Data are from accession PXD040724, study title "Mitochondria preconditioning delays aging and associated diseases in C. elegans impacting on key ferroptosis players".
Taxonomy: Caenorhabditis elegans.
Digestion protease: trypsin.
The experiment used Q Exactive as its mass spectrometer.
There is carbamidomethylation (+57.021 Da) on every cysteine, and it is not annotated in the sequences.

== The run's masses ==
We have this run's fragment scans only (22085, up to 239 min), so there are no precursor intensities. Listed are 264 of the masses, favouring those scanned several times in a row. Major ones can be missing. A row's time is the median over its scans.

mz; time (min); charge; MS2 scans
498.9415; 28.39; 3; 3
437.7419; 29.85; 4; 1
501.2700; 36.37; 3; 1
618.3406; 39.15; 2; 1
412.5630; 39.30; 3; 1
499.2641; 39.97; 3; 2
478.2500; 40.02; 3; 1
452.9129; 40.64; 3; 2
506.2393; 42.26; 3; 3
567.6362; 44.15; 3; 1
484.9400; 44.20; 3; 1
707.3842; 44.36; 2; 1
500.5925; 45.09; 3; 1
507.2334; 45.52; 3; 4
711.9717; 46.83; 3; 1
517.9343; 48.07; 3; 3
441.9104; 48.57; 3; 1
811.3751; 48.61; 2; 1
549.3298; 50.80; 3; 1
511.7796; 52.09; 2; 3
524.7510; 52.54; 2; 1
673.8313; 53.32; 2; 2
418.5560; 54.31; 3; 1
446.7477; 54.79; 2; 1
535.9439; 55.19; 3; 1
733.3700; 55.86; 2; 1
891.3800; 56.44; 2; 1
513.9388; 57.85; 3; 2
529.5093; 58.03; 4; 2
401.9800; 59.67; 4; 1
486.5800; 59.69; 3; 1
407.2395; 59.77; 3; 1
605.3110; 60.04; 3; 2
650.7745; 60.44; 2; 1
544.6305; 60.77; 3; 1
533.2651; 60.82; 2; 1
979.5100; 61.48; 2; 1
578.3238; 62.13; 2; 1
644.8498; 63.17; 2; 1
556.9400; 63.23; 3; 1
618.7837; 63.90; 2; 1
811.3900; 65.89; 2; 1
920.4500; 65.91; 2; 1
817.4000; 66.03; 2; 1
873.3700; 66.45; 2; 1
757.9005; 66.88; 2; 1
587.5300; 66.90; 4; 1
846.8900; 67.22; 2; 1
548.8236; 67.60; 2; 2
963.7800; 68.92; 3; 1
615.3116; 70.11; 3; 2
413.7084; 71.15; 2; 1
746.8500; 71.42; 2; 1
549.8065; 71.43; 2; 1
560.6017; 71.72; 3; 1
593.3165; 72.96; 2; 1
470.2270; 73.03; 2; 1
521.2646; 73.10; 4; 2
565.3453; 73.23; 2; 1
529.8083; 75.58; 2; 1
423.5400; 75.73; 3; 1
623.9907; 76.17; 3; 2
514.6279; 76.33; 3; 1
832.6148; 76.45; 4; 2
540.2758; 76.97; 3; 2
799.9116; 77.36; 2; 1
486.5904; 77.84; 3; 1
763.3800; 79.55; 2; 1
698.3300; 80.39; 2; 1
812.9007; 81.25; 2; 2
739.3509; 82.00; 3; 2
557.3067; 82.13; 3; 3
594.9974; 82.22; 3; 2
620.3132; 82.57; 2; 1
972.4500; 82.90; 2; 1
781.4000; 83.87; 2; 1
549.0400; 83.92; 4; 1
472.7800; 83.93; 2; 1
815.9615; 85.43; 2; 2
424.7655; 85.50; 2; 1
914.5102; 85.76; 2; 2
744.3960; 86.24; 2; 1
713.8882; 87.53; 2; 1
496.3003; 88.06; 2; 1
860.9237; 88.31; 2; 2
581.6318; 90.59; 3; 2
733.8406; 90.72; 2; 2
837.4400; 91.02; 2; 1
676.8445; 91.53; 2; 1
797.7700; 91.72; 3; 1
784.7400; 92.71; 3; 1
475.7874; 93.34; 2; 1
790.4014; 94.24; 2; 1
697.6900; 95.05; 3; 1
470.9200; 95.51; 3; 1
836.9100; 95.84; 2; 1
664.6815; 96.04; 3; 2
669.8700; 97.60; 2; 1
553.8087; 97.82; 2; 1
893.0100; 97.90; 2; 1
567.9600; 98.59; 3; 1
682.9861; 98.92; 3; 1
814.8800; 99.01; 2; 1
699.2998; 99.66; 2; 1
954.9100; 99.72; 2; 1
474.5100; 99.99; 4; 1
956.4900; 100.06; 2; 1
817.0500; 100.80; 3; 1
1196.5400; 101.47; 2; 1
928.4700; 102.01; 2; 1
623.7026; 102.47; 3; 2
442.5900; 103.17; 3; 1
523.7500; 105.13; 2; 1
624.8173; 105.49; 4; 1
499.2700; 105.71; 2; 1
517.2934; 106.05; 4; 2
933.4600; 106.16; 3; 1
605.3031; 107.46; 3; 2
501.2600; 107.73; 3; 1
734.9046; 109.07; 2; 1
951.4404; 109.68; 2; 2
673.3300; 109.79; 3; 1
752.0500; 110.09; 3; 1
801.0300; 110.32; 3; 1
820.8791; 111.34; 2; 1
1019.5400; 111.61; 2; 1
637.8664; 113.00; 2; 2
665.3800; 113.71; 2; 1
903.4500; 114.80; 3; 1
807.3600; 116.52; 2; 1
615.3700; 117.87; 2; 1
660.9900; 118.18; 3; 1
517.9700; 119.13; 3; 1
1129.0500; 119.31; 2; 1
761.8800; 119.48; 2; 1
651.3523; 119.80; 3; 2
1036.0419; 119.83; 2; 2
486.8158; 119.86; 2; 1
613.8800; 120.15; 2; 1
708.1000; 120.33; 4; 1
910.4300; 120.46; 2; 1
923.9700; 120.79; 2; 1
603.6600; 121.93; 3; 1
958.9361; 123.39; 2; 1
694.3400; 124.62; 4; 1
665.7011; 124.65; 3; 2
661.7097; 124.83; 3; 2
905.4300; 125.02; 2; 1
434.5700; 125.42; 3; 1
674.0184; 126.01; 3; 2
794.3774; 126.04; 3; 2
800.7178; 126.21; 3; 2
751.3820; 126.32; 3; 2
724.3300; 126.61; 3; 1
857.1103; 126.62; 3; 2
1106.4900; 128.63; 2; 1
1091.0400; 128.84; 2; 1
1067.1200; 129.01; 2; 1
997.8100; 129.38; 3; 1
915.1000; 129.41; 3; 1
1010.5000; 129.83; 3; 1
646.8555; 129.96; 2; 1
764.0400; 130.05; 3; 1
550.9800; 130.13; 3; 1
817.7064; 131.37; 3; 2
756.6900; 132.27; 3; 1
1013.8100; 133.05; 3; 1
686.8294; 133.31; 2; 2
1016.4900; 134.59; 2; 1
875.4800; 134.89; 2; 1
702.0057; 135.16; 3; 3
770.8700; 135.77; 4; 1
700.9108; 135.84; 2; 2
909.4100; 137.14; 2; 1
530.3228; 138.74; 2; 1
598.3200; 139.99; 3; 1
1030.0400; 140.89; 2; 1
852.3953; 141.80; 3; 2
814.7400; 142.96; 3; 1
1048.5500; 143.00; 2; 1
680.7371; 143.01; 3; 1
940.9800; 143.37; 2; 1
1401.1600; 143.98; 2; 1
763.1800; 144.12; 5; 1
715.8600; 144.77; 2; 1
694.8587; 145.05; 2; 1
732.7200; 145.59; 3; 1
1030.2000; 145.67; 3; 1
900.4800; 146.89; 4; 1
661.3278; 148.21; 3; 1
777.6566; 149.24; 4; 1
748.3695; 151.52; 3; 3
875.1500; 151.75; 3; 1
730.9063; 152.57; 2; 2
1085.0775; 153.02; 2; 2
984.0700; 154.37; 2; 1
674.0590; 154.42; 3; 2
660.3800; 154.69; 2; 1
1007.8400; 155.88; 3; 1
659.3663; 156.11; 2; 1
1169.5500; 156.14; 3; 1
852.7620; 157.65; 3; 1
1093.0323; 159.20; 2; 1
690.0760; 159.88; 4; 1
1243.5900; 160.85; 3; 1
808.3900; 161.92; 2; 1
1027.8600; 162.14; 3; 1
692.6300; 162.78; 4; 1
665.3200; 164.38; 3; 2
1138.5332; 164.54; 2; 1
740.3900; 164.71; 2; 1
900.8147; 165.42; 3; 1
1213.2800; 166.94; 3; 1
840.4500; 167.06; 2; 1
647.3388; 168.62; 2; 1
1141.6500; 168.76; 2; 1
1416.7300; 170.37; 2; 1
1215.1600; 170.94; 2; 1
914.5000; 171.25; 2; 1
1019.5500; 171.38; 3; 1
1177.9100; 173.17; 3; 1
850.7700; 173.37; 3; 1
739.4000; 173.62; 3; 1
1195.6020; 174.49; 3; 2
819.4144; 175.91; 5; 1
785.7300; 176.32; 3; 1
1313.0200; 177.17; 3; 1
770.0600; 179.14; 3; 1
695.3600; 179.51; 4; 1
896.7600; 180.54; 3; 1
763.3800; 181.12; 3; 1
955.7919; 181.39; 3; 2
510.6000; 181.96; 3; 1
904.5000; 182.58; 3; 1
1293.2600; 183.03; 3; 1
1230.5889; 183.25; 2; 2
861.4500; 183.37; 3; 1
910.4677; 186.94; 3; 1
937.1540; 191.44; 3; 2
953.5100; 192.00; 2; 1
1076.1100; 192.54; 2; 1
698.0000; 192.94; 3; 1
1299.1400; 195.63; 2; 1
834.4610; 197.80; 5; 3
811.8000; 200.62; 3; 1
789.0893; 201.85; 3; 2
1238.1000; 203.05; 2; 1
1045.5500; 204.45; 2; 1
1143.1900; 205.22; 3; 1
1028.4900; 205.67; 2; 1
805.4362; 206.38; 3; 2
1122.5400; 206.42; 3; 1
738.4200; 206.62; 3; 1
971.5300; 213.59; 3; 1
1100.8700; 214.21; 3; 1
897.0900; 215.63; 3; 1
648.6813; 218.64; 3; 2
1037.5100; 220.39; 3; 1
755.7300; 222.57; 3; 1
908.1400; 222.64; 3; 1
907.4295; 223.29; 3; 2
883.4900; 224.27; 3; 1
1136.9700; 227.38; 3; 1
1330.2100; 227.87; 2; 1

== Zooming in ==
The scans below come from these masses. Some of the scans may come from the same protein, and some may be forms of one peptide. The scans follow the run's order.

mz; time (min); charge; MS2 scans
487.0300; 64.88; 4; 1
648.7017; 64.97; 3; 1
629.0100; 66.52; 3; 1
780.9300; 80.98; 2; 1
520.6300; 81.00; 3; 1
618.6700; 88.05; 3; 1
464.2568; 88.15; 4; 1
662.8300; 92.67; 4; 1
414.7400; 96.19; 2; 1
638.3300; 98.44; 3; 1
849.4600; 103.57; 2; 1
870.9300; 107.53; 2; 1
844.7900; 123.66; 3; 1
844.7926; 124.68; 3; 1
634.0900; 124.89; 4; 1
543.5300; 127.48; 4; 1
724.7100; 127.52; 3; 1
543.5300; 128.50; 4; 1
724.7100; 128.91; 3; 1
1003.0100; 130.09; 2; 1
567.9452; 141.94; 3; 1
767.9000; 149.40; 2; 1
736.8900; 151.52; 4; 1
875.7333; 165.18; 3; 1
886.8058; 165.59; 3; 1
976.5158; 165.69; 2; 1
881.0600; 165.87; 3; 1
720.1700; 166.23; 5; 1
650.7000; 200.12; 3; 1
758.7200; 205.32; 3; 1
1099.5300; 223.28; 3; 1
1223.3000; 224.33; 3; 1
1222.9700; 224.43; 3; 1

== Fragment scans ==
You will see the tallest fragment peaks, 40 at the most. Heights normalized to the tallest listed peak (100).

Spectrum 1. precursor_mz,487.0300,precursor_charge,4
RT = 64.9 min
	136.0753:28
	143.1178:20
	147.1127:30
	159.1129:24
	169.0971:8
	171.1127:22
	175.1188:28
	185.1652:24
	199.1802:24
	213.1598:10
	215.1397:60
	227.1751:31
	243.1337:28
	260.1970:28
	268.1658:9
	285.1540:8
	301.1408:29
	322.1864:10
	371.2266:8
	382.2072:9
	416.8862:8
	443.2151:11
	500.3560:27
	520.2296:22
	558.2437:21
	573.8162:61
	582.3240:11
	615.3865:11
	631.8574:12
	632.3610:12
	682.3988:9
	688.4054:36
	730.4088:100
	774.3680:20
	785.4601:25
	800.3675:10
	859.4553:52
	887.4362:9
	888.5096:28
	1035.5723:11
Identified fragments: y(1)+ +K at 147.1127, y(2)+ +L at 260.1970, y(6)+ at 688.4054, y(8)+ +TV at 888.5096, y(9)+ +F at 1035.5723, y(10)++ +Q at 582.3240, y(11)++ +V at 631.8574, b(7)+ at 682.3988, y(10)-NH3++ at 573.8162, int. PAV at 268.1658, int. AVN at 285.1540, int. PAVN at 382.2072, y(11)++ isotope at 632.3610
Sequences that fit:
1. TKPAVNAVQFTVDKNALK as its M+1 isotope (prob. 90%)
Source protein: Ribonucleoside-diphosphate reductase large subunit (rnr-1, Q03604)

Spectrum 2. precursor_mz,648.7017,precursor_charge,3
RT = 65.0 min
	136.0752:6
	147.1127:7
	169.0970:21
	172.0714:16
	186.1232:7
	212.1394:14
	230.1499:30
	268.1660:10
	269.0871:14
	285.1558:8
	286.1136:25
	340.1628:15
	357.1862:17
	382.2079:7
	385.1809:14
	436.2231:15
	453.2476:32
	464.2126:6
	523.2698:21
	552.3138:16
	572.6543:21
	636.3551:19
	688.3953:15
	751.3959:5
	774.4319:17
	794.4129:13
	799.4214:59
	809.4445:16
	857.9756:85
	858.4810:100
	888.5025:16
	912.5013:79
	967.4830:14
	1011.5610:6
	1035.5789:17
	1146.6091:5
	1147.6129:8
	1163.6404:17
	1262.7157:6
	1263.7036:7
Identified fragments: y(1)+ +K at 147.1127, y(6)+ at 688.3953, y(8)+ +TV at 888.5025, y(9)+ +F at 1035.5789, y(10)+ +Q at 1163.6404, y(11)+ +V at 1262.7157, y(15)++ at 809.4445, y(16)++ +P at 857.9756, b(2)+ +TK at 230.1499, y(10)-NH3+ at 1146.6091, b(2)-H2O+ at 212.1394, int. PAV at 268.1660, int. AVN at 285.1558, int. PAVN at 382.2079, int. PAVNA at 453.2476, int. PAVNAV at 552.3138, y(16)++ isotope at 858.4810
Sequences that fit:
1. TKPAVNAVQFTVDKNALK (prob. 90%)
Source protein: Ribonucleoside-diphosphate reductase large subunit (rnr-1, Q03604)
Probable co-eluting peptide: GNNVLYISTSTK (2+), giving b(2)+ at 172.0714, b(3)+ at 286.1136, b(4)+ at 385.1809, y(5)+ at 523.2698, y(6)+ at 636.3551, y(7)+ at 799.4214, y(8)+ at 912.5013

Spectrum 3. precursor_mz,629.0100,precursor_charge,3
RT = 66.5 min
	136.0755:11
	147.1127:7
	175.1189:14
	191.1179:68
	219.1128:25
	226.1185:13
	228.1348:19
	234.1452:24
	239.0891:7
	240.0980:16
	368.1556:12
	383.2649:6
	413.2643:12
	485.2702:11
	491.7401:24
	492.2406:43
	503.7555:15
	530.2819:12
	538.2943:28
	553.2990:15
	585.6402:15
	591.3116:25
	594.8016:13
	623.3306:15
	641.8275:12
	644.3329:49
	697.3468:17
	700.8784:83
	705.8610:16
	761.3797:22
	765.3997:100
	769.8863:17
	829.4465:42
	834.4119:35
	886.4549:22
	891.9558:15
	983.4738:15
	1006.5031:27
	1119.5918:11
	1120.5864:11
Identified fragments: y(1)+ +R at 175.1189, y(8)++ at 530.2819, y(9)++ +E at 594.8016, y(10)++ +V at 644.3329, y(11)++ +I at 700.8784, y(12)++ +E at 765.3997, y(13)++ +K at 829.4465, y(13)+++ at 553.2990, y(14)+++ +N at 591.3116, b(2)+ +IN at 228.1348, b(4)+ +KE at 485.2702, parent-NH3+++ at 623.3306, int. PQ at 226.1185
Sequences that fit:
1. INKEIVERPQQMLMR (prob. 99%)
Source protein: Ribonucleoside-diphosphate reductase large subunit (rnr-1, Q03604)

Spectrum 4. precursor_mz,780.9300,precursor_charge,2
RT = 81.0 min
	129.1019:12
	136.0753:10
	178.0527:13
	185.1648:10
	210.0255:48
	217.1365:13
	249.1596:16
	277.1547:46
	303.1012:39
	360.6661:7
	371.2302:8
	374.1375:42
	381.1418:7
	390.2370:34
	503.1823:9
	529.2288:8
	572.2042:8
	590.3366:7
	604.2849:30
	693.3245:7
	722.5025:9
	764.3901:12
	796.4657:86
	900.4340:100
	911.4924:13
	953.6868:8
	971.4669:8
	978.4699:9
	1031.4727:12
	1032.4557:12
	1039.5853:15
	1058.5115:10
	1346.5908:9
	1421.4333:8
Identified fragments: y(7)+ at 796.4657, y(8)+ +D at 911.4924, y(9)+ +K at 1039.5853, b(2)+ +YL at 277.1547, b(3)+ +L at 390.2370, a(2)+ at 249.1596, immonium Y at 136.0753
Sequences that fit:
1. YLLMKDPQSPVIR as its M+1 isotope (prob. 90%)
Source protein: Eukaryotic translation initiation factor 3 subunit D (eif-3.D, P30642)

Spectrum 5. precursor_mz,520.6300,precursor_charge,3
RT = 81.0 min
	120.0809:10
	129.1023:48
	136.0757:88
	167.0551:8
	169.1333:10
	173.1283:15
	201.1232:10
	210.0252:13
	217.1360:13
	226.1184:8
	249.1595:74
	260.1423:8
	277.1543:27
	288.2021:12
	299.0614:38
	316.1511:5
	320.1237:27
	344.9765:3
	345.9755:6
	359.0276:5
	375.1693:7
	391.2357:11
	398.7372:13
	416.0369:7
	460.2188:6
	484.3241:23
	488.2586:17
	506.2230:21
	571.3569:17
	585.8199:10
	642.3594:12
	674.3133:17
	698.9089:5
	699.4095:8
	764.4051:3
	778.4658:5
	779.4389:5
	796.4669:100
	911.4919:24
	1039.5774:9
Identified fragments: y(2)+ +IR at 288.2021, y(4)+ +PV at 484.3241, y(5)+ +S at 571.3569, y(6)+ +Q at 699.4095, y(7)+ +P at 796.4669, y(7)++ at 398.7372, y(8)+ +D at 911.4919, y(9)+ +K at 1039.5774, y(10)++ +M at 585.8199, y(11)++ +L at 642.3594, y(12)++ +L at 698.9089, b(2)+ +YL at 277.1543, b(6)+ at 764.4051, y(7)-H2O+ at 778.4658, y(7)-NH3+ at 779.4389, a(2)+ at 249.1595, int. PQ at 226.1184, int. MK at 260.1423, int. MKD at 375.1693, immonium Y at 136.0757
Sequences that fit:
1. YLLMKDPQSPVIR (prob. 90%)
Source protein: Eukaryotic translation initiation factor 3 subunit D (eif-3.D, P30642)

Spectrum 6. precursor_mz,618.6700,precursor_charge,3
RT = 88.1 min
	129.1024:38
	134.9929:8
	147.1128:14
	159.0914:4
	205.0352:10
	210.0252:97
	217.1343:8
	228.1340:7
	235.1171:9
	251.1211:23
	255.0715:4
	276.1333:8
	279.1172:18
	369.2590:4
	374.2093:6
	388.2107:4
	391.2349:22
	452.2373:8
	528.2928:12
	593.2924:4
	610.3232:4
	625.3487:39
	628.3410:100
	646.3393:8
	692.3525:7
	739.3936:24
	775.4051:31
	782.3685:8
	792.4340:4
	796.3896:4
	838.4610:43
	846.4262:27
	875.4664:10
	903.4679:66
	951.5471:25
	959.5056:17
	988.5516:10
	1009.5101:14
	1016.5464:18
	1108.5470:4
Identified fragments: y(1)+ +K at 147.1128, y(3)+ +ML at 391.2349, y(4)+ +H at 528.2928, y(5)+ +P at 625.3487, y(6)+ +N at 739.3936, y(7)+ +V at 838.4610, y(8)+ +I at 951.5471, b(3)+ +RVL at 369.2590, b(6)+ +SGD at 628.3410, b(7)+ +F at 775.4051, b(7)++ at 388.2107, b(8)+ +Q at 903.4679, b(8)++ at 452.2373, b(9)+ +I at 1016.5464, y(1)-H2O+ at 129.1024, y(3)-NH3+ at 374.2093, b(6)-H2O+ at 610.3232, a(9)+ at 988.5516, int. PH at 235.1171, int. FQ at 276.1333
Sequences that fit:
1. RVLSGDFQIVNPHMLK (prob. 99%)
Source protein: Ribonucleoside-diphosphate reductase large subunit (rnr-1, Q03604)

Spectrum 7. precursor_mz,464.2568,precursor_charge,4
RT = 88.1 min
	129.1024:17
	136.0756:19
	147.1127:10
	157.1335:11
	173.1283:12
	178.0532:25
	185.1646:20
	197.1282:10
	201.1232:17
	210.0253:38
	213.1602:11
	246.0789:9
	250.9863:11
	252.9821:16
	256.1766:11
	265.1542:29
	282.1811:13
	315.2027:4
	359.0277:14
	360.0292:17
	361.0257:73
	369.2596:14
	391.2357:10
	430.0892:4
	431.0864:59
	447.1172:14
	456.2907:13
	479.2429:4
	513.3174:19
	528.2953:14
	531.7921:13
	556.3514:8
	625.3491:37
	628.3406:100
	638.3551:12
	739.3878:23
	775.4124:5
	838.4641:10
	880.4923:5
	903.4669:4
The same neutral mass as scan 6, in a different charge state and at about the same time. Shared peaks include that scan's b(7)+, b(8)+, y(1)+, y(3)+, y(4)+, y(5)+, y(6)+ and y(7)+.
Identified fragments: y(1)+ +K at 147.1127, y(3)+ +ML at 391.2357, y(4)+ +H at 528.2953, y(5)+ +P at 625.3491, y(6)+ +N at 739.3878, y(7)+ +V at 838.4641, b(2)+ +RV at 256.1766, b(3)+ +L at 369.2596, b(4)+ +S at 456.2907, b(5)+ +G at 513.3174, b(6)+ +D at 628.3406, b(7)+ +F at 775.4124, b(8)+ +Q at 903.4669, y(1)-H2O+ at 129.1024, y(9)-NH3++ at 531.7921, int. PHML at 479.2429
Sequences that fit:
1. RVLSGDFQIVNPHMLK (prob. 99%)
Source protein: Ribonucleoside-diphosphate reductase large subunit (rnr-1, Q03604)

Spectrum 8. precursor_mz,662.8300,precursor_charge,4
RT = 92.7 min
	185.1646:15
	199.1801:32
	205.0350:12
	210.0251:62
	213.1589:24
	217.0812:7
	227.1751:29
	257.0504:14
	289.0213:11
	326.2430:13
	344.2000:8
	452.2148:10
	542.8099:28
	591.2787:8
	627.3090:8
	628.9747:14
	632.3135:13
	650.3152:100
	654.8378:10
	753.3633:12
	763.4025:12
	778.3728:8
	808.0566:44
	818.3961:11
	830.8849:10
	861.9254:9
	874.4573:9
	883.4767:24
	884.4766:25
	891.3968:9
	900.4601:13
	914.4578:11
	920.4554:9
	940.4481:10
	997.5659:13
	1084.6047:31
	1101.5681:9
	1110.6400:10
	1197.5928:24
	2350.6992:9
Identified fragments: y(4)+ at 452.2148, y(6)+ +PT at 650.3152, y(7)+ +I at 763.4025, y(8)+ +H at 900.4601, b(2)+ +IL at 227.1751, b(12)++ at 753.3633, b(15)+++ +ELH at 628.9747, y(6)-H2O+ at 632.3135, y(11)-H2O++ at 627.3090, y(14)-H2O++ at 830.8849, a(2)+ at 199.1801
Sequences that fit:
1. ILYHNKVTDEYEELHIPTMSSK as its M+1 isotope (prob. 90%)

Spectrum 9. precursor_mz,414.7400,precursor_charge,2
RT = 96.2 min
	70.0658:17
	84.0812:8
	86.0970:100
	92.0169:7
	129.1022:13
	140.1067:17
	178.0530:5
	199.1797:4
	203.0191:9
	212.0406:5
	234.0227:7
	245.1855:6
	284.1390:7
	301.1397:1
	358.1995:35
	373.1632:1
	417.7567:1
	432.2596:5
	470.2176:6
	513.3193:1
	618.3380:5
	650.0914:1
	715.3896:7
Identified fragments: no ion series assigned
Sequences that fit: none found

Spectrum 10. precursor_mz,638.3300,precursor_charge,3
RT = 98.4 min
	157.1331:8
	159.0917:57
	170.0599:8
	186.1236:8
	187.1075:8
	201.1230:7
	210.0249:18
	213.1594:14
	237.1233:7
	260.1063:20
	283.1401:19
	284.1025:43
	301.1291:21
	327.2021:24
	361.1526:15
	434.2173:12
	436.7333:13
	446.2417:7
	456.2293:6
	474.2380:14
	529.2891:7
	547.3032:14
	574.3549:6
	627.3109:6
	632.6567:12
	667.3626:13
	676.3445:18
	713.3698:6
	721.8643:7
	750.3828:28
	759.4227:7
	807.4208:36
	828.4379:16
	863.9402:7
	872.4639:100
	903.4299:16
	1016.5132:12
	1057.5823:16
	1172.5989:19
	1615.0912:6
Identified fragments: y(3)+ +VCR at 434.2173, y(4)+ +L at 547.3032, y(5)+ +E at 676.3445, y(7)+ +PV at 872.4639, y(7)++ at 436.7333, y(9)+ +GK at 1057.5823, y(9)++ at 529.2891, y(10)+ +D at 1172.5989, y(13)++ +NGV at 721.8643, y(14)++ +G at 750.3828, y(16)++ +NL at 863.9402, b(2)+ +WN at 301.1291, y(13)-NH3++ at 713.3698, b(2)-NH3+ at 284.1025, parent-NH3+++ at 632.6567, int. GK at 186.1236, int. LV at 213.1594, int. VC at 260.1063, immonium W at 159.0917
Sequences that fit:
1. WNLGNGVDGKPVELVCR (prob. 99%)
Source protein: Eukaryotic translation initiation factor 3 subunit D (eif-3.D, P30642)

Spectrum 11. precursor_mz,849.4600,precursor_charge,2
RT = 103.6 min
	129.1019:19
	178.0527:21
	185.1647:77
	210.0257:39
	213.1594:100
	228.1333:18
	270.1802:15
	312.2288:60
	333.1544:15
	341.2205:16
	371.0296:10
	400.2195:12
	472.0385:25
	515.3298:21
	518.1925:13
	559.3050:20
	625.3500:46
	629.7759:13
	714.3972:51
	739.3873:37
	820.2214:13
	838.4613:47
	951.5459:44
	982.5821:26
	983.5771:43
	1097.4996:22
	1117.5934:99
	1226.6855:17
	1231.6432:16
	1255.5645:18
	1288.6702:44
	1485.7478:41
Relative to scan 6, this peptide measures about 156.08 Da lighter. Recurring here: that scan's y(5)+, y(6)+, y(7)+ and y(8)+.
Identified fragments: y(5)+ at 625.3500, y(6)+ +N at 739.3873, y(7)+ +V at 838.4613, y(8)+ +I at 951.5459, y(10)+ +FQ at 1226.6855, y(13)+ +SGD at 1485.7478, b(2)+ +VL at 213.1594, y(1)-H2O+ at 129.1019, a(2)+ at 185.1647, int. QIV at 341.2205
Sequences that fit:
1. VLSGDFQIVNPHMLK (prob. 90%)
Source protein: Ribonucleoside-diphosphate reductase large subunit (rnr-1, Q03604)

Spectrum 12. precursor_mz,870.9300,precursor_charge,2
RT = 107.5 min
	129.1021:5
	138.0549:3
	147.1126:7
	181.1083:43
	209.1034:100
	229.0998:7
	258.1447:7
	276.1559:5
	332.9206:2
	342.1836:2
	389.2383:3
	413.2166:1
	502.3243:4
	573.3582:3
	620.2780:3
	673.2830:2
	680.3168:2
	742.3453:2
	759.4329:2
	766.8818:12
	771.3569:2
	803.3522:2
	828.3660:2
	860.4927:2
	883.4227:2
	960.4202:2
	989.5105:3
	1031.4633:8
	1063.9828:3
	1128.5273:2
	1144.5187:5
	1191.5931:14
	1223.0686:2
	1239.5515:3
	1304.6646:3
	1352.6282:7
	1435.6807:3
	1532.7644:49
Identified fragments: y(1)+ +K at 147.1126, y(2)+ +E at 276.1559, y(3)+ +I at 389.2383, y(4)+ +I at 502.3243, y(5)+ +A at 573.3582, y(6)+ +W at 759.4329, y(7)+ +T at 860.4927, y(8)+ +E at 989.5105, y(10)+ +SD at 1191.5931, y(11)+ +I at 1304.6646, y(13)+ +PM at 1532.7644, y(13)++ at 766.8818, b(2)+ +HA at 209.1034, b(11)+ at 1239.5515, b(11)++ at 620.2780, b(12)+ +I at 1352.6282, y(1)-H2O+ at 129.1021, y(2)-H2O+ at 258.1447, a(2)+ at 181.1083, int. PM at 229.0998, int. PMI at 342.1836, int. PMISDE at 673.2830
Sequences that fit:
1. HAPMISDETWAIIEK (prob. 99%)
Source protein: Ribonucleoside-diphosphate reductase large subunit (rnr-1, Q03604)

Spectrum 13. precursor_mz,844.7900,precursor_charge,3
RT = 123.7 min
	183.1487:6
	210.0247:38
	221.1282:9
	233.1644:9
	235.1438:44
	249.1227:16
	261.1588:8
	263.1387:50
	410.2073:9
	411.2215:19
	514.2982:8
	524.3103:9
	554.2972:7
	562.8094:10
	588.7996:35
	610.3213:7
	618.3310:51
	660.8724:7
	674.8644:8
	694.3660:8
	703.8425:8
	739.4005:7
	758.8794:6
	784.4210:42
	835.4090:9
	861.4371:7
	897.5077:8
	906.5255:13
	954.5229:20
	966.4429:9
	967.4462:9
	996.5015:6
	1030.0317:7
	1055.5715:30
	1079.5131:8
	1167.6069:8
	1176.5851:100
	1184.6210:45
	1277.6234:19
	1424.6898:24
Identified fragments: y(3)+ +TYK at 411.2215, y(4)+ +I at 524.3103, y(6)+ +PY at 784.4210, y(7)+ +L at 897.5077, y(8)+ +G at 954.5229, y(9)+ +T at 1055.5715, y(10)+ +E at 1184.6210, b(5)+ at 694.3660, b(7)+ +IV at 906.5255, b(9)++ +SN at 554.2972, b(10)++ +Q at 618.3310, b(11)++ +I at 674.8644, b(12)++ +E at 739.4005, y(10)-NH3+ at 1167.6069, b(17)-NH3++ at 996.5015
Sequences that fit:
1. KLWEHIVSNQIETGLPYITYK (prob. 99%)
Source protein: Ribonucleoside-diphosphate reductase large subunit (rnr-1, Q03604)

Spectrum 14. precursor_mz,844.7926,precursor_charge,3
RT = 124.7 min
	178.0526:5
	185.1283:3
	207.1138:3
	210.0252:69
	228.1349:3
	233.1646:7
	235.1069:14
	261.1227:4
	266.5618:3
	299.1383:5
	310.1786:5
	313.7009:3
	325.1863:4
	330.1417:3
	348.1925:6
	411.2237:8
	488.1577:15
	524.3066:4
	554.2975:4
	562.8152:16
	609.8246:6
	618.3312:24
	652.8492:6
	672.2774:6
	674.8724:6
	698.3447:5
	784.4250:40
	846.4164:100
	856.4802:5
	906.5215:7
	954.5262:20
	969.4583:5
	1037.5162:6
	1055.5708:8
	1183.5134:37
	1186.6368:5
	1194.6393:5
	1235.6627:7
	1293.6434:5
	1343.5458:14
The same precursor as scan 13. Shared peaks include scan 13's b(9)++, b(10)++, b(11)++, y(3)+, y(4)+, y(6)+, y(8)+ and y(9)+.
Identified fragments: y(2)+ +YK at 310.1786, y(3)+ +T at 411.2237, y(4)+ +I at 524.3066, y(6)+ +PY at 784.4250, y(8)+ +GL at 954.5262, y(9)+ +T at 1055.5708, b(7)+ at 906.5215, b(9)++ +SN at 554.2975, b(10)+ +Q at 1235.6627, b(10)++ at 618.3312, b(11)++ +I at 674.8724, b(10)-NH3++ at 609.8246, int. SNQ at 330.1417
Sequences that fit:
1. KLWEHIVSNQIETGLPYITYK (prob. 99%)
Source protein: Ribonucleoside-diphosphate reductase large subunit (rnr-1, Q03604)

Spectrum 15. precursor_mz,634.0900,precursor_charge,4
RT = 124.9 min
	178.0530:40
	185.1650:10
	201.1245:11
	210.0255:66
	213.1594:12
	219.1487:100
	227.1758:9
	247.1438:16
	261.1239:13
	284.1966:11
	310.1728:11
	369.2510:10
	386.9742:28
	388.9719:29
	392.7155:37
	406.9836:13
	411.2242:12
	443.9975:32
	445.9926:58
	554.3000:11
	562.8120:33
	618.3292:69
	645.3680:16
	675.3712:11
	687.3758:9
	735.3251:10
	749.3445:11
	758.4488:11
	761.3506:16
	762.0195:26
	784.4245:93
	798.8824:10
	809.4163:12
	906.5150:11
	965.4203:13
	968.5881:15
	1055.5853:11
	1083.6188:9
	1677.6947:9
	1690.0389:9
Identified fragments: y(2)+ +YK at 310.1728, y(3)+ +T at 411.2242, y(5)+ +YI at 687.3758, y(6)+ +P at 784.4245, y(6)++ at 392.7155, y(9)+ +TGL at 1055.5853, b(7)+ at 906.5150, b(9)++ +SN at 554.3000, b(10)++ +Q at 618.3292, b(14)-H2O++ at 809.4163
Sequences that fit:
1. KLWEHIVSNQIETGLPYITYK as its M+1 isotope (prob. 85%)
Source protein: Ribonucleoside-diphosphate reductase large subunit (rnr-1, Q03604)

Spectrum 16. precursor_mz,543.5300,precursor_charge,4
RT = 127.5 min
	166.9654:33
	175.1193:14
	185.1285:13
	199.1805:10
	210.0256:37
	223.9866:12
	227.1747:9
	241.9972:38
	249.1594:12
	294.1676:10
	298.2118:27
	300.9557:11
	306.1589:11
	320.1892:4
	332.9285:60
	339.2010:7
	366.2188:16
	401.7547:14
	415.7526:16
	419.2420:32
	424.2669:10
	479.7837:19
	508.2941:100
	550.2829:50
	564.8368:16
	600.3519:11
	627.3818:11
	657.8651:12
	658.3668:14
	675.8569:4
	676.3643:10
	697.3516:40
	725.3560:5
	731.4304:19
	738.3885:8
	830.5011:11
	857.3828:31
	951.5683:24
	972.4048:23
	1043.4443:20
Identified fragments: y(1)+ +R at 175.1193, y(2)+ +M at 306.1589, y(3)+ +L at 419.2420, y(4)+ +M at 550.2829, y(5)+ +F at 697.3516, y(6)+ +C at 857.3828, y(7)+ +D at 972.4048, y(8)+ +A at 1043.4443, b(2)+ +HR at 294.1676, b(7)+ at 731.4304, b(7)++ at 366.2188, b(8)+ +V at 830.5011, b(8)++ at 415.7526, b(9)++ +Q at 479.7837, b(9)+++ at 320.1892, b(10)++ +G at 508.2941, b(10)+++ at 339.2010, b(11)++ +L at 564.8368, b(12)++ +A at 600.3519, b(13)++ +D at 657.8651, int. LA at 185.1285, int. RPIG at 424.2669, b(13)++ isotope at 658.3668
Sequences that fit:
1. HRPIGLGVQGLADCFMLMR (prob. 99%)
Source protein: Ribonucleoside-diphosphate reductase large subunit (rnr-1, Q03604)

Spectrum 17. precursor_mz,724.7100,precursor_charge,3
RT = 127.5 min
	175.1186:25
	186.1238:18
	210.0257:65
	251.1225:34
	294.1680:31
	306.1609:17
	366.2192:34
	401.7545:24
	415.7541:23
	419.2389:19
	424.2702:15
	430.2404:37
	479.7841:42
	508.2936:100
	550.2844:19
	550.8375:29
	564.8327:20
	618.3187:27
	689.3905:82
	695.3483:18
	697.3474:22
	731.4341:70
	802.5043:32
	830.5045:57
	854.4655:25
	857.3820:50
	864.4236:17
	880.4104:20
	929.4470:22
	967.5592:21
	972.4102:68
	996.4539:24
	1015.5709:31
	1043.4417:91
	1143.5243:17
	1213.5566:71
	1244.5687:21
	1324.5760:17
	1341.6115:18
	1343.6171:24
Identified fragments: y(1)+ +R at 175.1186, y(2)+ +M at 306.1609, y(3)+ +L at 419.2389, y(4)+ +M at 550.2844, y(5)+ +F at 697.3474, y(6)+ +C at 857.3820, y(7)+ +D at 972.4102, y(8)+ +A at 1043.4417, y(10)+ +GL at 1213.5566, y(11)+ +Q at 1341.6115, b(2)+ +HR at 294.1680, b(7)+ at 731.4341, b(7)++ at 366.2192, b(8)+ +V at 830.5045, b(8)++ at 415.7541, b(9)++ +Q at 479.7841, b(10)+ +G at 1015.5709, b(10)++ at 508.2936, b(11)++ +L at 564.8327, y(11)-NH3+ at 1324.5760, a(8)+ at 802.5043, int. RPIG at 424.2702
Sequences that fit:
1. HRPIGLGVQGLADCFMLMR as its M+1 isotope (prob. 99%)
Source protein: Ribonucleoside-diphosphate reductase large subunit (rnr-1, Q03604)

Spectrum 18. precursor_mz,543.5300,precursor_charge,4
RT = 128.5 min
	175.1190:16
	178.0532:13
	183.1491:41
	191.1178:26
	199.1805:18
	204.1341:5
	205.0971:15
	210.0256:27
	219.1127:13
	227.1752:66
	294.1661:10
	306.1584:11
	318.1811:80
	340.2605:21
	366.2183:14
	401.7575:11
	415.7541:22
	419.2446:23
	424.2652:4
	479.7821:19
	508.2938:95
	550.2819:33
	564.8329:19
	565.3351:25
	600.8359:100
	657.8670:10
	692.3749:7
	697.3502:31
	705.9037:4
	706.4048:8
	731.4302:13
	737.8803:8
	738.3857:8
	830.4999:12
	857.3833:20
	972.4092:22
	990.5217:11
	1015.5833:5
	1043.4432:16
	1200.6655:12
The same precursor as scan 16. The peaks in common include that scan's y(1)+, y(2)+, y(3)+, y(4)+, y(5)+, y(6)+, y(7)+ and y(8)+.
Identified fragments: y(1)+ +R at 175.1190, y(2)+ +M at 306.1584, y(3)+ +L at 419.2446, y(4)+ +M at 550.2819, y(5)+ +F at 697.3502, y(6)+ +C at 857.3833, y(7)+ +D at 972.4092, y(8)+ +A at 1043.4432, b(2)+ +HR at 294.1661, b(7)+ at 731.4302, b(7)++ at 366.2183, b(8)+ +V at 830.4999, b(8)++ at 415.7541, b(9)++ +Q at 479.7821, b(10)+ +G at 1015.5833, b(10)++ at 508.2938, b(11)++ +L at 564.8329, b(13)++ +AD at 657.8670, b(14)++ +C at 737.8803, int. RPIG at 424.2652, b(11)++ isotope at 565.3351, b(14)++ isotope at 738.3857
Sequences that fit:
1. HRPIGLGVQGLADCFMLMR (prob. 99%)
Source protein: Ribonucleoside-diphosphate reductase large subunit (rnr-1, Q03604)

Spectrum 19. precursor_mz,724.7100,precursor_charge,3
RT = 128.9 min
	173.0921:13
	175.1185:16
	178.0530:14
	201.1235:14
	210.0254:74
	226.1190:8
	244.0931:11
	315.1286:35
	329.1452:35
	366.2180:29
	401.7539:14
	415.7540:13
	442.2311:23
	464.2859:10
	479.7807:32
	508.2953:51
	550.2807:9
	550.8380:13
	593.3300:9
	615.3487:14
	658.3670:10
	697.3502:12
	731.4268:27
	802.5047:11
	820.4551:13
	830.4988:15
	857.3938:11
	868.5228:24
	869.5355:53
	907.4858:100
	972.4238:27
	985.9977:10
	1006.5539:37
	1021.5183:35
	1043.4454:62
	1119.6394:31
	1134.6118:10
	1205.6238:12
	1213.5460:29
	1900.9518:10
Identified fragments: y(1)+ +R at 175.1185, y(4)+ +MLM at 550.2807, y(5)+ +F at 697.3502, y(6)+ +C at 857.3938, y(7)+ +D at 972.4238, y(8)+ +A at 1043.4454, y(10)+ +GL at 1213.5460, b(7)+ at 731.4268, b(7)++ at 366.2180, b(8)+ +V at 830.4988, b(8)++ at 415.7540, b(9)++ +Q at 479.7807, b(10)++ +G at 508.2953, a(8)+ at 802.5047
Sequences that fit:
1. HRPIGLGVQGLADCFMLMR as its M+1 isotope (prob. 99%)
Source protein: Ribonucleoside-diphosphate reductase large subunit (rnr-1, Q03604)

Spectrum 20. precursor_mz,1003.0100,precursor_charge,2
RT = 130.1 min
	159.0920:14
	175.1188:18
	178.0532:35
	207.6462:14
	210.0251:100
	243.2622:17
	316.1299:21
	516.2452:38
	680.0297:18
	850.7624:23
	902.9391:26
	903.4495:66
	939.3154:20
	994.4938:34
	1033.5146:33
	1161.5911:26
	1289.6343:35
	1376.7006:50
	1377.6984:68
Identified fragments: y(1)+ +R at 175.1188, y(9)+ at 1033.5146, y(10)+ +K at 1161.5911, y(11)+ +Q at 1289.6343, y(12)+ +S at 1376.7006, y(15)++ +WEI at 902.9391, b(4)+ at 516.2452, parent-NH3++ at 994.4938, int. WE at 316.1299, immonium W at 159.0920, y(12)+ isotope at 1377.6984
Sequences that fit:
1. TVWEISQKDIIEMAADR (prob. 90%)
Source protein: Ribonucleoside-diphosphate reductase large subunit (rnr-1, Q03604)

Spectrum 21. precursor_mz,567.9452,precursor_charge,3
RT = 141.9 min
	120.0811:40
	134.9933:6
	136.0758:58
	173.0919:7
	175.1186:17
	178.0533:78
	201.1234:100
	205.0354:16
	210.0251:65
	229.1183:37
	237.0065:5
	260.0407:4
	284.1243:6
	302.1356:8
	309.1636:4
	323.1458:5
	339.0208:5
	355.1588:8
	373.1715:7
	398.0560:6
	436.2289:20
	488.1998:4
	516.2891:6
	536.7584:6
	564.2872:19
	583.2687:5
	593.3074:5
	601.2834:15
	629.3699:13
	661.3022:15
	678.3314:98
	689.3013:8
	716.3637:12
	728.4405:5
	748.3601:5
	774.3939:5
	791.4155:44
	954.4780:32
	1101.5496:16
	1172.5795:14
Identified fragments: y(1)+ +R at 175.1186, y(3)+ +NF at 436.2289, y(4)+ +Q at 564.2872, y(5)+ +N at 678.3314, y(6)+ +I at 791.4155, y(7)+ +Y at 954.4780, y(8)+ +F at 1101.5496, y(9)+ +A at 1172.5795, b(2)+ +DL at 229.1183, b(6)+ at 601.2834, y(5)-NH3+ at 661.3022, y(6)-NH3+ at 774.3939, b(6)-H2O+ at 583.2687, a(2)+ at 201.1234, int. AT at 173.0919, int. ATE-H2O at 284.1243, int. ATE at 302.1356, int. ATEA at 373.1715, immonium F at 120.0811, immonium Y at 136.0758
Sequences that fit:
1. DLATEAFYINQNFR (prob. 99%)
Source protein: Eukaryotic translation initiation factor 3 subunit D (eif-3.D, P30642)

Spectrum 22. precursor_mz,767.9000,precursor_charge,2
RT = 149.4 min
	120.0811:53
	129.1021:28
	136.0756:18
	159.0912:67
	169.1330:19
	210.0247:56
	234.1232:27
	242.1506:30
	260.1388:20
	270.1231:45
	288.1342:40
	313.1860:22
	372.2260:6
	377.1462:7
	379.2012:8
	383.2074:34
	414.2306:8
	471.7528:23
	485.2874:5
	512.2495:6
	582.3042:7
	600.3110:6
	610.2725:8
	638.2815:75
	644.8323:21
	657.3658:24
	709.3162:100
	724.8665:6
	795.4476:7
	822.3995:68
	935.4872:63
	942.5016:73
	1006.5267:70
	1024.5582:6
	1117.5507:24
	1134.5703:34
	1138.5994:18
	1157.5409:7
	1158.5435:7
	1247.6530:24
Identified fragments: y(3)+ +TMK at 379.2012, y(6)+ +GSD at 638.2815, y(7)+ +A at 709.3162, y(8)+ +L at 822.3995, y(9)+ +L at 935.4872, y(10)+ +A at 1006.5267, y(11)+ +Q at 1134.5703, y(12)+ +L at 1247.6530, b(2)+ +WT at 288.1342, b(5)+ +LQA at 600.3110, y(1)-H2O+ at 129.1021, y(11)-NH3+ at 1117.5507, b(2)-H2O+ at 270.1231, b(3)-H2O+ at 383.2074, b(4)-NH3+ at 512.2495, b(5)-H2O+ at 582.3042, b(10)-NH3+ at 1024.5582, b(11)-H2O+ at 1138.5994, a(2)+ at 260.1388, int. LQ at 242.1506, int. LQA at 313.1860, int. TLQA at 414.2306, immonium W at 159.0912
Sequences that fit:
1. WTLQALLAGSDTMK (prob. 99%)
Source protein: Eukaryotic translation initiation factor 3 subunit D (eif-3.D, P30642)

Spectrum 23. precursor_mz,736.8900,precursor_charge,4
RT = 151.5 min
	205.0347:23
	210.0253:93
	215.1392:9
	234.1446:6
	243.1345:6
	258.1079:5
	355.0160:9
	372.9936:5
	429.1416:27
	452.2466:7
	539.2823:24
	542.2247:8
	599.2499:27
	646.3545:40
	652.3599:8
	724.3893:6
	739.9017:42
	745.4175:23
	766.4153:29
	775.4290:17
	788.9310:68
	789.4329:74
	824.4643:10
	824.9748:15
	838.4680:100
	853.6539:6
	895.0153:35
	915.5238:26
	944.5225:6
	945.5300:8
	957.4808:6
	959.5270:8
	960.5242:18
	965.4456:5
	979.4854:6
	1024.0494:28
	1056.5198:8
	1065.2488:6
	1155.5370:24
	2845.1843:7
Identified fragments: y(2)+ +SK at 234.1446, y(4)+ +AF at 452.2466, y(5)+ +S at 539.2823, y(6)+ +L at 652.3599, y(7)+ +N at 766.4153, y(10)+ +EEM at 1155.5370, b(11)++ at 646.3545, b(13)++ +WV at 788.9310, b(14)++ +V at 838.4680, b(15)++ +L at 895.0153, b(16)++ +E at 959.5270, b(17)++ +E at 1024.0494, int. LE-CO at 215.1392, int. LE at 243.1345, b(13)++ isotope at 789.4329
Sequences that fit:
1. ERLPSVQVRPEWVVLEEMNLSAFSK as its M+1 isotope (prob. 90%)
Source protein: Eukaryotic translation initiation factor 3 subunit D (eif-3.D, P30642)

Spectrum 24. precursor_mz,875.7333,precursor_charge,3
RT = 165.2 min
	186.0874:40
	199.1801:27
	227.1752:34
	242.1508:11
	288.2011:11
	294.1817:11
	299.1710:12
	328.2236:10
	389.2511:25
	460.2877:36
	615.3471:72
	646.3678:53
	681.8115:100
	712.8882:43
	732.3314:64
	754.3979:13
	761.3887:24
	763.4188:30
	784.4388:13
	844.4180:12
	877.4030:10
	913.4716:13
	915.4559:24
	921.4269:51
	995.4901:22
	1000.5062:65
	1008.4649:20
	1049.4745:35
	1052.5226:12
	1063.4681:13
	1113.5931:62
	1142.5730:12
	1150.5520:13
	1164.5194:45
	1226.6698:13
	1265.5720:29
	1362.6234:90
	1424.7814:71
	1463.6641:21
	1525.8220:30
Identified fragments: y(2)+ +LR at 288.2011, y(3)+ +T at 389.2511, y(4)+ +A at 460.2877, y(5)+ +W at 646.3678, y(6)+ +D at 761.3887, y(7)+ +C at 921.4269, y(8)+ +Q at 1049.4745, y(9)+ +D at 1164.5194, y(10)+ +T at 1265.5720, y(11)+ +P at 1362.6234, y(11)++ at 681.8115, y(12)+ +T at 1463.6641, y(12)++ at 732.3314, b(2)+ +GQ at 186.0874, b(3)+ +L at 299.1710, b(9)+ at 1063.4681, int. QL at 242.1508
Sequences that fit:
1. GQLQFDMWGVTPTDQCDWATLR (prob. 99%)
Source protein: Ribonucleoside-diphosphate reductase large subunit (rnr-1, Q03604)

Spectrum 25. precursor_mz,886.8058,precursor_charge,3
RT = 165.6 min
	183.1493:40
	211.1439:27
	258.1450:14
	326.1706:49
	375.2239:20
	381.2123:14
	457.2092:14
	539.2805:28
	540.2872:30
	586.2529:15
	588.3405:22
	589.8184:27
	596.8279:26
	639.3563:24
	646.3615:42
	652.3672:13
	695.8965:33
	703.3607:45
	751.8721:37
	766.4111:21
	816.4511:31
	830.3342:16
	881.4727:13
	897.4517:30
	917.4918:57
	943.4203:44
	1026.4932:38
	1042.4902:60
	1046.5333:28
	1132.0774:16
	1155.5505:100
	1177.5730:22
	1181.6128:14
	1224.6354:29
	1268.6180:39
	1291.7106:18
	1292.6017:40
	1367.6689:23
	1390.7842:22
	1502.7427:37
Identified fragments: y(3)+ +FSK at 381.2123, y(5)+ +SA at 539.2805, y(6)+ +L at 652.3672, y(7)+ +N at 766.4111, y(8)+ +M at 897.4517, y(9)+ +E at 1026.4932, y(11)+ +LE at 1268.6180, y(21)++ at 1224.6354, b(2)+ +LP at 211.1439, b(10)++ at 596.8279, b(11)+ +V at 1291.7106, b(11)++ at 646.3615, b(12)+ +V at 1390.7842, b(12)++ at 695.8965, b(15)++ +LEE at 881.4727, a(2)+ at 183.1493
Sequences that fit:
1. LPSVQVRPEWVVLEEMNLSAFSK (prob. 99%)
Source protein: Eukaryotic translation initiation factor 3 subunit D (eif-3.D, P30642)
Probable co-eluting peptide: YKEMDYIVLPIDMETIDNVVEK (3+), giving y(3)+ at 375.2239, y(6)+ at 703.3607, y(7)+ at 816.4511, b(6)+ at 830.3342, y(8)+ at 917.4918, b(7)+ at 943.4203, b(8)+ at 1042.4902, y(9)+ at 1046.5333, y(10)+ at 1177.5730, y(11)+ at 1292.6017, y(13)+ at 1502.7427

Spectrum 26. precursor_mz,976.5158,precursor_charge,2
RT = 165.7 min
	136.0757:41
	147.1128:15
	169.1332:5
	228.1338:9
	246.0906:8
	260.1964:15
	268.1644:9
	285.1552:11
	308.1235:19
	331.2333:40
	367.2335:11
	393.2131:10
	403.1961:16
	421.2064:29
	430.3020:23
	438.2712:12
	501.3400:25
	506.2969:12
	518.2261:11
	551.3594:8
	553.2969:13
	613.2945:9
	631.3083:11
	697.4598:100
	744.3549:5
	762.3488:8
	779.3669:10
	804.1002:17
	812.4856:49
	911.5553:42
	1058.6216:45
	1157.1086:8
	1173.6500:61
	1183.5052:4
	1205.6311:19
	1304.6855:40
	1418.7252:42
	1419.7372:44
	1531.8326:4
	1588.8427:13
Identified fragments: y(1)+ +K at 147.1128, y(2)+ +I at 260.1964, y(3)+ +A at 331.2333, y(4)+ +V at 430.3020, y(5)+ +A at 501.3400, y(7)+ +PV at 697.4598, y(8)+ +D at 812.4856, y(9)+ +V at 911.5553, y(10)+ +F at 1058.6216, y(11)+ +D at 1173.6500, y(12)+ +M at 1304.6855, y(13)+ +N at 1418.7252, y(15)+ +GL at 1588.8427, b(4)+ at 421.2064, b(7)+ +LNM at 779.3669, b(4)-H2O+ at 403.1961, b(6)-NH3+ at 631.3083, b(7)-NH3+ at 762.3488, a(4)+ at 393.2131, int. LN at 228.1338, int. NM at 246.0906, int. PVA at 268.1644, int. GLN at 285.1552, int. SYG at 308.1235, int. PVAV at 367.2335, int. PVAVA at 438.2712, immonium Y at 136.0757, y(13)+ isotope at 1419.7372
Sequences that fit:
1. LSYGLNMDFVDPVAVAIK (prob. 99%)
Source protein: Ribonucleoside-diphosphate reductase large subunit (rnr-1, Q03604)

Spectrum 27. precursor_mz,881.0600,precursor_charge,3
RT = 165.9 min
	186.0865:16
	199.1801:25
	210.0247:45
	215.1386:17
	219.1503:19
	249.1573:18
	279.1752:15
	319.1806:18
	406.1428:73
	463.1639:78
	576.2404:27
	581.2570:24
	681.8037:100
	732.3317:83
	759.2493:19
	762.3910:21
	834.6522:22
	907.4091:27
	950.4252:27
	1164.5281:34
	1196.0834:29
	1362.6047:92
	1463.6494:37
Compared with scan 24, the neutral mass is about 15.98 Da heavier. Shared peaks include scan 24's b(2)+, y(11)+, y(11)++, y(12)+ and y(12)++.
Identified fragments: y(11)+ at 1362.6047, y(11)++ at 681.8037, y(12)+ +T at 1463.6494, y(12)++ at 732.3317, b(2)+ +GQ at 186.0865, int. TL at 215.1386
Sequences that fit:
1. GQLQFDM[Oxidation]WGVTPTDQCDWATLR (prob. 60%)
Source protein: Ribonucleoside-diphosphate reductase large subunit (rnr-1, Q03604), if the peptide is right

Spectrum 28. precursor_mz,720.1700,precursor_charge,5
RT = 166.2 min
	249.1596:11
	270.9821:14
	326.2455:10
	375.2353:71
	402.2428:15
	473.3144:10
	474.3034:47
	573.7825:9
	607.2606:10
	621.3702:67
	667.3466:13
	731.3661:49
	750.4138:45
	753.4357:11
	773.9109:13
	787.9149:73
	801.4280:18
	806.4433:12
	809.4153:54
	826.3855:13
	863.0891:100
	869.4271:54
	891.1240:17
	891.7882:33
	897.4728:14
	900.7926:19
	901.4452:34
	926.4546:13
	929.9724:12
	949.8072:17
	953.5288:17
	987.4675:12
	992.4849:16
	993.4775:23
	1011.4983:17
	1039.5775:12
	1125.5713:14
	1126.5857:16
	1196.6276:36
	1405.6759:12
Identified fragments: y(3)+ +SLR at 375.2353, y(4)+ +V at 474.3034, y(5)+ +F at 621.3702, y(6)+ +E at 750.4138, y(7)+ +F at 897.4728, y(10)+ +ADI at 1196.6276, y(11)++ +H at 667.3466, y(15)++ at 929.9724, y(16)++ +Y at 1011.4983, b(14)++ at 731.3661, b(15)++ +I at 787.9149, b(16)++ +Y at 869.4271, b(26)+++ at 992.4849, int. PWHAD at 607.2606
Sequences that fit:
1. YVDQGGNKRPGAFAIYLEPWHADIFEFVSLR as its M+1 isotope (prob. 90%)
Source protein: Ribonucleoside-diphosphate reductase large subunit (rnr-1, Q03604)

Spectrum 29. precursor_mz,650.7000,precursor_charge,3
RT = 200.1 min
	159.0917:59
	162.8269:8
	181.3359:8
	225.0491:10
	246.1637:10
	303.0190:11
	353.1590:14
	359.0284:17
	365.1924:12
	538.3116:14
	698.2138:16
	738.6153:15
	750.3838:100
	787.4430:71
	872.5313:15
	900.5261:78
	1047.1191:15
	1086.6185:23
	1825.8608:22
Identified fragments: y(4)+ at 538.3116, y(6)+ +PD at 750.3838, b(7)+ at 787.4430, b(8)+ +L at 900.5261, b(9)+ +W at 1086.6185, a(8)+ at 872.5313, immonium W at 159.0917
Sequences that fit:
1. ARDLFLALWIPDLFMK as its M+1 isotope (prob. 90%)
Source protein: Ribonucleoside-diphosphate reductase large subunit (rnr-1, Q03604)

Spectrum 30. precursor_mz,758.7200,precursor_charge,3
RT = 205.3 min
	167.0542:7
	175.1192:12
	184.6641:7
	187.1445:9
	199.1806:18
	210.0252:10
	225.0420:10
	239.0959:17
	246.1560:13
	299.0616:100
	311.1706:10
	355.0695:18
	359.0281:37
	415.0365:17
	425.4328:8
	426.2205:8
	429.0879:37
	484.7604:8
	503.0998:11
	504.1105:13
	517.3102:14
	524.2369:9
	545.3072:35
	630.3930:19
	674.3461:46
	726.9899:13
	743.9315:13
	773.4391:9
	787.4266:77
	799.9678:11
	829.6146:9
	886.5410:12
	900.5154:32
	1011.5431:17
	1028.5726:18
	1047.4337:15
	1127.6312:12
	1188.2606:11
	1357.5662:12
Identified fragments: no ion series assigned
Sequences that fit: no reliable match

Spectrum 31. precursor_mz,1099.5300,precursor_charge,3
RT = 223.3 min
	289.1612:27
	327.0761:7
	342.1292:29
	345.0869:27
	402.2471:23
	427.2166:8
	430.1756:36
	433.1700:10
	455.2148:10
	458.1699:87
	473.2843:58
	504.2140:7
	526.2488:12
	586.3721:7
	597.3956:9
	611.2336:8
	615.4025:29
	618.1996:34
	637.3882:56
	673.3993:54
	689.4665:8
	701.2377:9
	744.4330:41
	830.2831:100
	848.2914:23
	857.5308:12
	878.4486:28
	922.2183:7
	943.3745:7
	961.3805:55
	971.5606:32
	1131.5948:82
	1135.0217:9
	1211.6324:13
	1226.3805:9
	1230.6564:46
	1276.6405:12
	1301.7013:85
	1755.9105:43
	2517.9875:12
Identified fragments: y(2)+ +NR at 289.1612, y(3)+ +L at 402.2471, y(4)+ +A at 473.2843, y(5)+ +I at 586.3721, y(6)+ +S at 673.3993, y(7)+ +A at 744.4330, y(8)+ +L at 857.5308, y(9)+ +N at 971.5606, y(10)+ +C at 1131.5948, y(11)+ +V at 1230.6564, y(12)+ +A at 1301.7013, y(16)+ at 1755.9105, y(16)++ at 878.4486, b(3)-NH3+ at 345.0869, b(4)-NH3+ at 458.1699, b(5)-NH3+ at 618.1996, b(7)-NH3+ at 848.2914, b(8)-NH3+ at 961.3805, int. PDE at 342.1292, int. PDEI at 455.2148, int. LCTE at 504.2140, int. PDEIA at 526.2488
Sequences that fit:
1. CSNLCTEIIEYSAPDEIAVCNLASIALNR (prob. 90%)
Source protein: Ribonucleoside-diphosphate reductase large subunit (rnr-1, Q03604)

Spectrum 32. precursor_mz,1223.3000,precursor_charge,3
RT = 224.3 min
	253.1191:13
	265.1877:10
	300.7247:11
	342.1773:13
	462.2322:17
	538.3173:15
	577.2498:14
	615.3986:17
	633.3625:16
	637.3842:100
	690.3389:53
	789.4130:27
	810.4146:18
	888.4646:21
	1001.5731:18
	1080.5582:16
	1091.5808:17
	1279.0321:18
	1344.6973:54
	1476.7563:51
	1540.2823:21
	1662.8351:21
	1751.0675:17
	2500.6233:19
Identified fragments: y(4)+ at 462.2322, y(5)+ +D at 577.2498, y(6)+ +L at 690.3389, y(7)+ +V at 789.4130, y(8)+ +V at 888.4646, y(9)+ +L at 1001.5731, y(13)+ at 1344.6973, int. VAGN at 342.1773
Sequences that fit:
1. NVASVAGNIATASPISDLNPIWMASNALVVLDSEAR as its M+1 isotope (prob. 45%)
2. NVASVAGN[Deamidated]IATASPISDLNPIWMASNALVVLDSEAR (prob. 5%)
3. NVASVAGNIATASPISDLN[Deamidated]PIWMASNALVVLDSEAR (prob. 5%)
The 1 Da shift has two readings: isotope or deamidation.
Source protein: xanthine dehydrogenase (xdh-1, O17892), if the peptide is right

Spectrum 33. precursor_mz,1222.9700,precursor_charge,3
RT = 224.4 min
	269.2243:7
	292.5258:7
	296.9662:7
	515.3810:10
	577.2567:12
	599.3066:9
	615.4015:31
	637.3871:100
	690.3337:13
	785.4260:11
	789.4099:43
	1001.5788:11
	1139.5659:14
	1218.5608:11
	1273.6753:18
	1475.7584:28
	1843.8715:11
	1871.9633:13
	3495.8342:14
Identified fragments: y(5)+ at 577.2567, y(6)+ +L at 690.3337, y(7)+ +V at 789.4099, y(9)+ +LV at 1001.5788, y(12)+ +SNA at 1273.6753, y(14)+ +MA at 1475.7584, y(17)+ +PIW at 1871.9633, b(7)+ at 599.3066, b(13)-NH3+ at 1139.5659
Sequences that fit:
1. NVASVAGNIATASPISDLNPIWMASNALVVLDSEAR (prob. 60%)
Source protein: xanthine dehydrogenase (xdh-1, O17892), if the peptide is right

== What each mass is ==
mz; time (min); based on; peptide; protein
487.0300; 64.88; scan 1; TKPAVNAVQFTVDKNALK as its M+1 isotope; rnr-1
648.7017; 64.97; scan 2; TKPAVNAVQFTVDKNALK; rnr-1
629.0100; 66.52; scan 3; INKEIVERPQQMLMR; rnr-1
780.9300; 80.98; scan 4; YLLMKDPQSPVIR as its M+1 isotope; eif-3.D
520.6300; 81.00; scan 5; YLLMKDPQSPVIR; eif-3.D
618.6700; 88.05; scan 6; RVLSGDFQIVNPHMLK; rnr-1
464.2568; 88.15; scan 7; RVLSGDFQIVNPHMLK; rnr-1
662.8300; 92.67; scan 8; ILYHNKVTDEYEELHIPTMSSK as its M+1 isotope; -
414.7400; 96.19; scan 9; no label; -
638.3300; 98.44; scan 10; WNLGNGVDGKPVELVCR; eif-3.D
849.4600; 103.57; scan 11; VLSGDFQIVNPHMLK; rnr-1
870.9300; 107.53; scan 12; HAPMISDETWAIIEK; rnr-1
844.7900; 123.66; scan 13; KLWEHIVSNQIETGLPYITYK; rnr-1
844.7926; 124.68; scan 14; KLWEHIVSNQIETGLPYITYK; rnr-1
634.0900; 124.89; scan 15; KLWEHIVSNQIETGLPYITYK as its M+1 isotope; rnr-1
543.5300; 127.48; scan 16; HRPIGLGVQGLADCFMLMR; rnr-1
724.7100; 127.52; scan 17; HRPIGLGVQGLADCFMLMR as its M+1 isotope; rnr-1
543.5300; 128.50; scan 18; HRPIGLGVQGLADCFMLMR; rnr-1
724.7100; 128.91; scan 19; HRPIGLGVQGLADCFMLMR as its M+1 isotope; rnr-1
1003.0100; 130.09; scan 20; TVWEISQKDIIEMAADR; rnr-1
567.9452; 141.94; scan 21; DLATEAFYINQNFR; eif-3.D
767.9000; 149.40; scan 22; WTLQALLAGSDTMK; eif-3.D
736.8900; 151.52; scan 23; ERLPSVQVRPEWVVLEEMNLSAFSK as its M+1 isotope; eif-3.D
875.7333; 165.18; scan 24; GQLQFDMWGVTPTDQCDWATLR; rnr-1
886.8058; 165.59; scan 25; LPSVQVRPEWVVLEEMNLSAFSK; eif-3.D
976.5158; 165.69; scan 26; LSYGLNMDFVDPVAVAIK; rnr-1
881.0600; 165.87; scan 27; GQLQFDM[Oxidation]WGVTPTDQCDWATLR (uncertain); rnr-1, if the peptide is right
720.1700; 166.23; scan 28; YVDQGGNKRPGAFAIYLEPWHADIFEFVSLR as its M+1 isotope; rnr-1
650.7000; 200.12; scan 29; ARDLFLALWIPDLFMK as its M+1 isotope; rnr-1
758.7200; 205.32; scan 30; no label; -
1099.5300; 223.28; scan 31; CSNLCTEIIEYSAPDEIAVCNLASIALNR; rnr-1
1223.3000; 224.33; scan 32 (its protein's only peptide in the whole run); NVASVAGNIATASPISDLNPIWMASNALVVLDSEAR as its M+1 isotope (only a guess); xdh-1, if the peptide is right (rests on one peptide)
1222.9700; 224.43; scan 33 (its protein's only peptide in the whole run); NVASVAGNIATASPISDLNPIWMASNALVVLDSEAR (uncertain); xdh-1, if the peptide is right (rests on one peptide)

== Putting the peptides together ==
- Scans 1, 2, 3, 6, 7, 11, 12, 13, 14, 15, 16, 17, 18, 19, 20, 24, 26, 28, 29 and 31: 13 peptides of Ribonucleoside-diphosphate reductase large subunit (rnr-1, Q03604). These scans cover residues 31-48, 118-132, 165-179, 291-321, 331-346, 394-414, 431-459, 504-522, 570-591, 634-649, 688-704 and 747-764 of its 788 residues. Scan 27 may belong here too.
- Scans 4, 5, 10, 21, 22, 23 and 25: 6 peptides of Eukaryotic translation initiation factor 3 subunit D (eif-3.D, P30642). These scans cover residues 174-198, 335-348, 385-401, 462-475 and 533-545 of its 570 residues.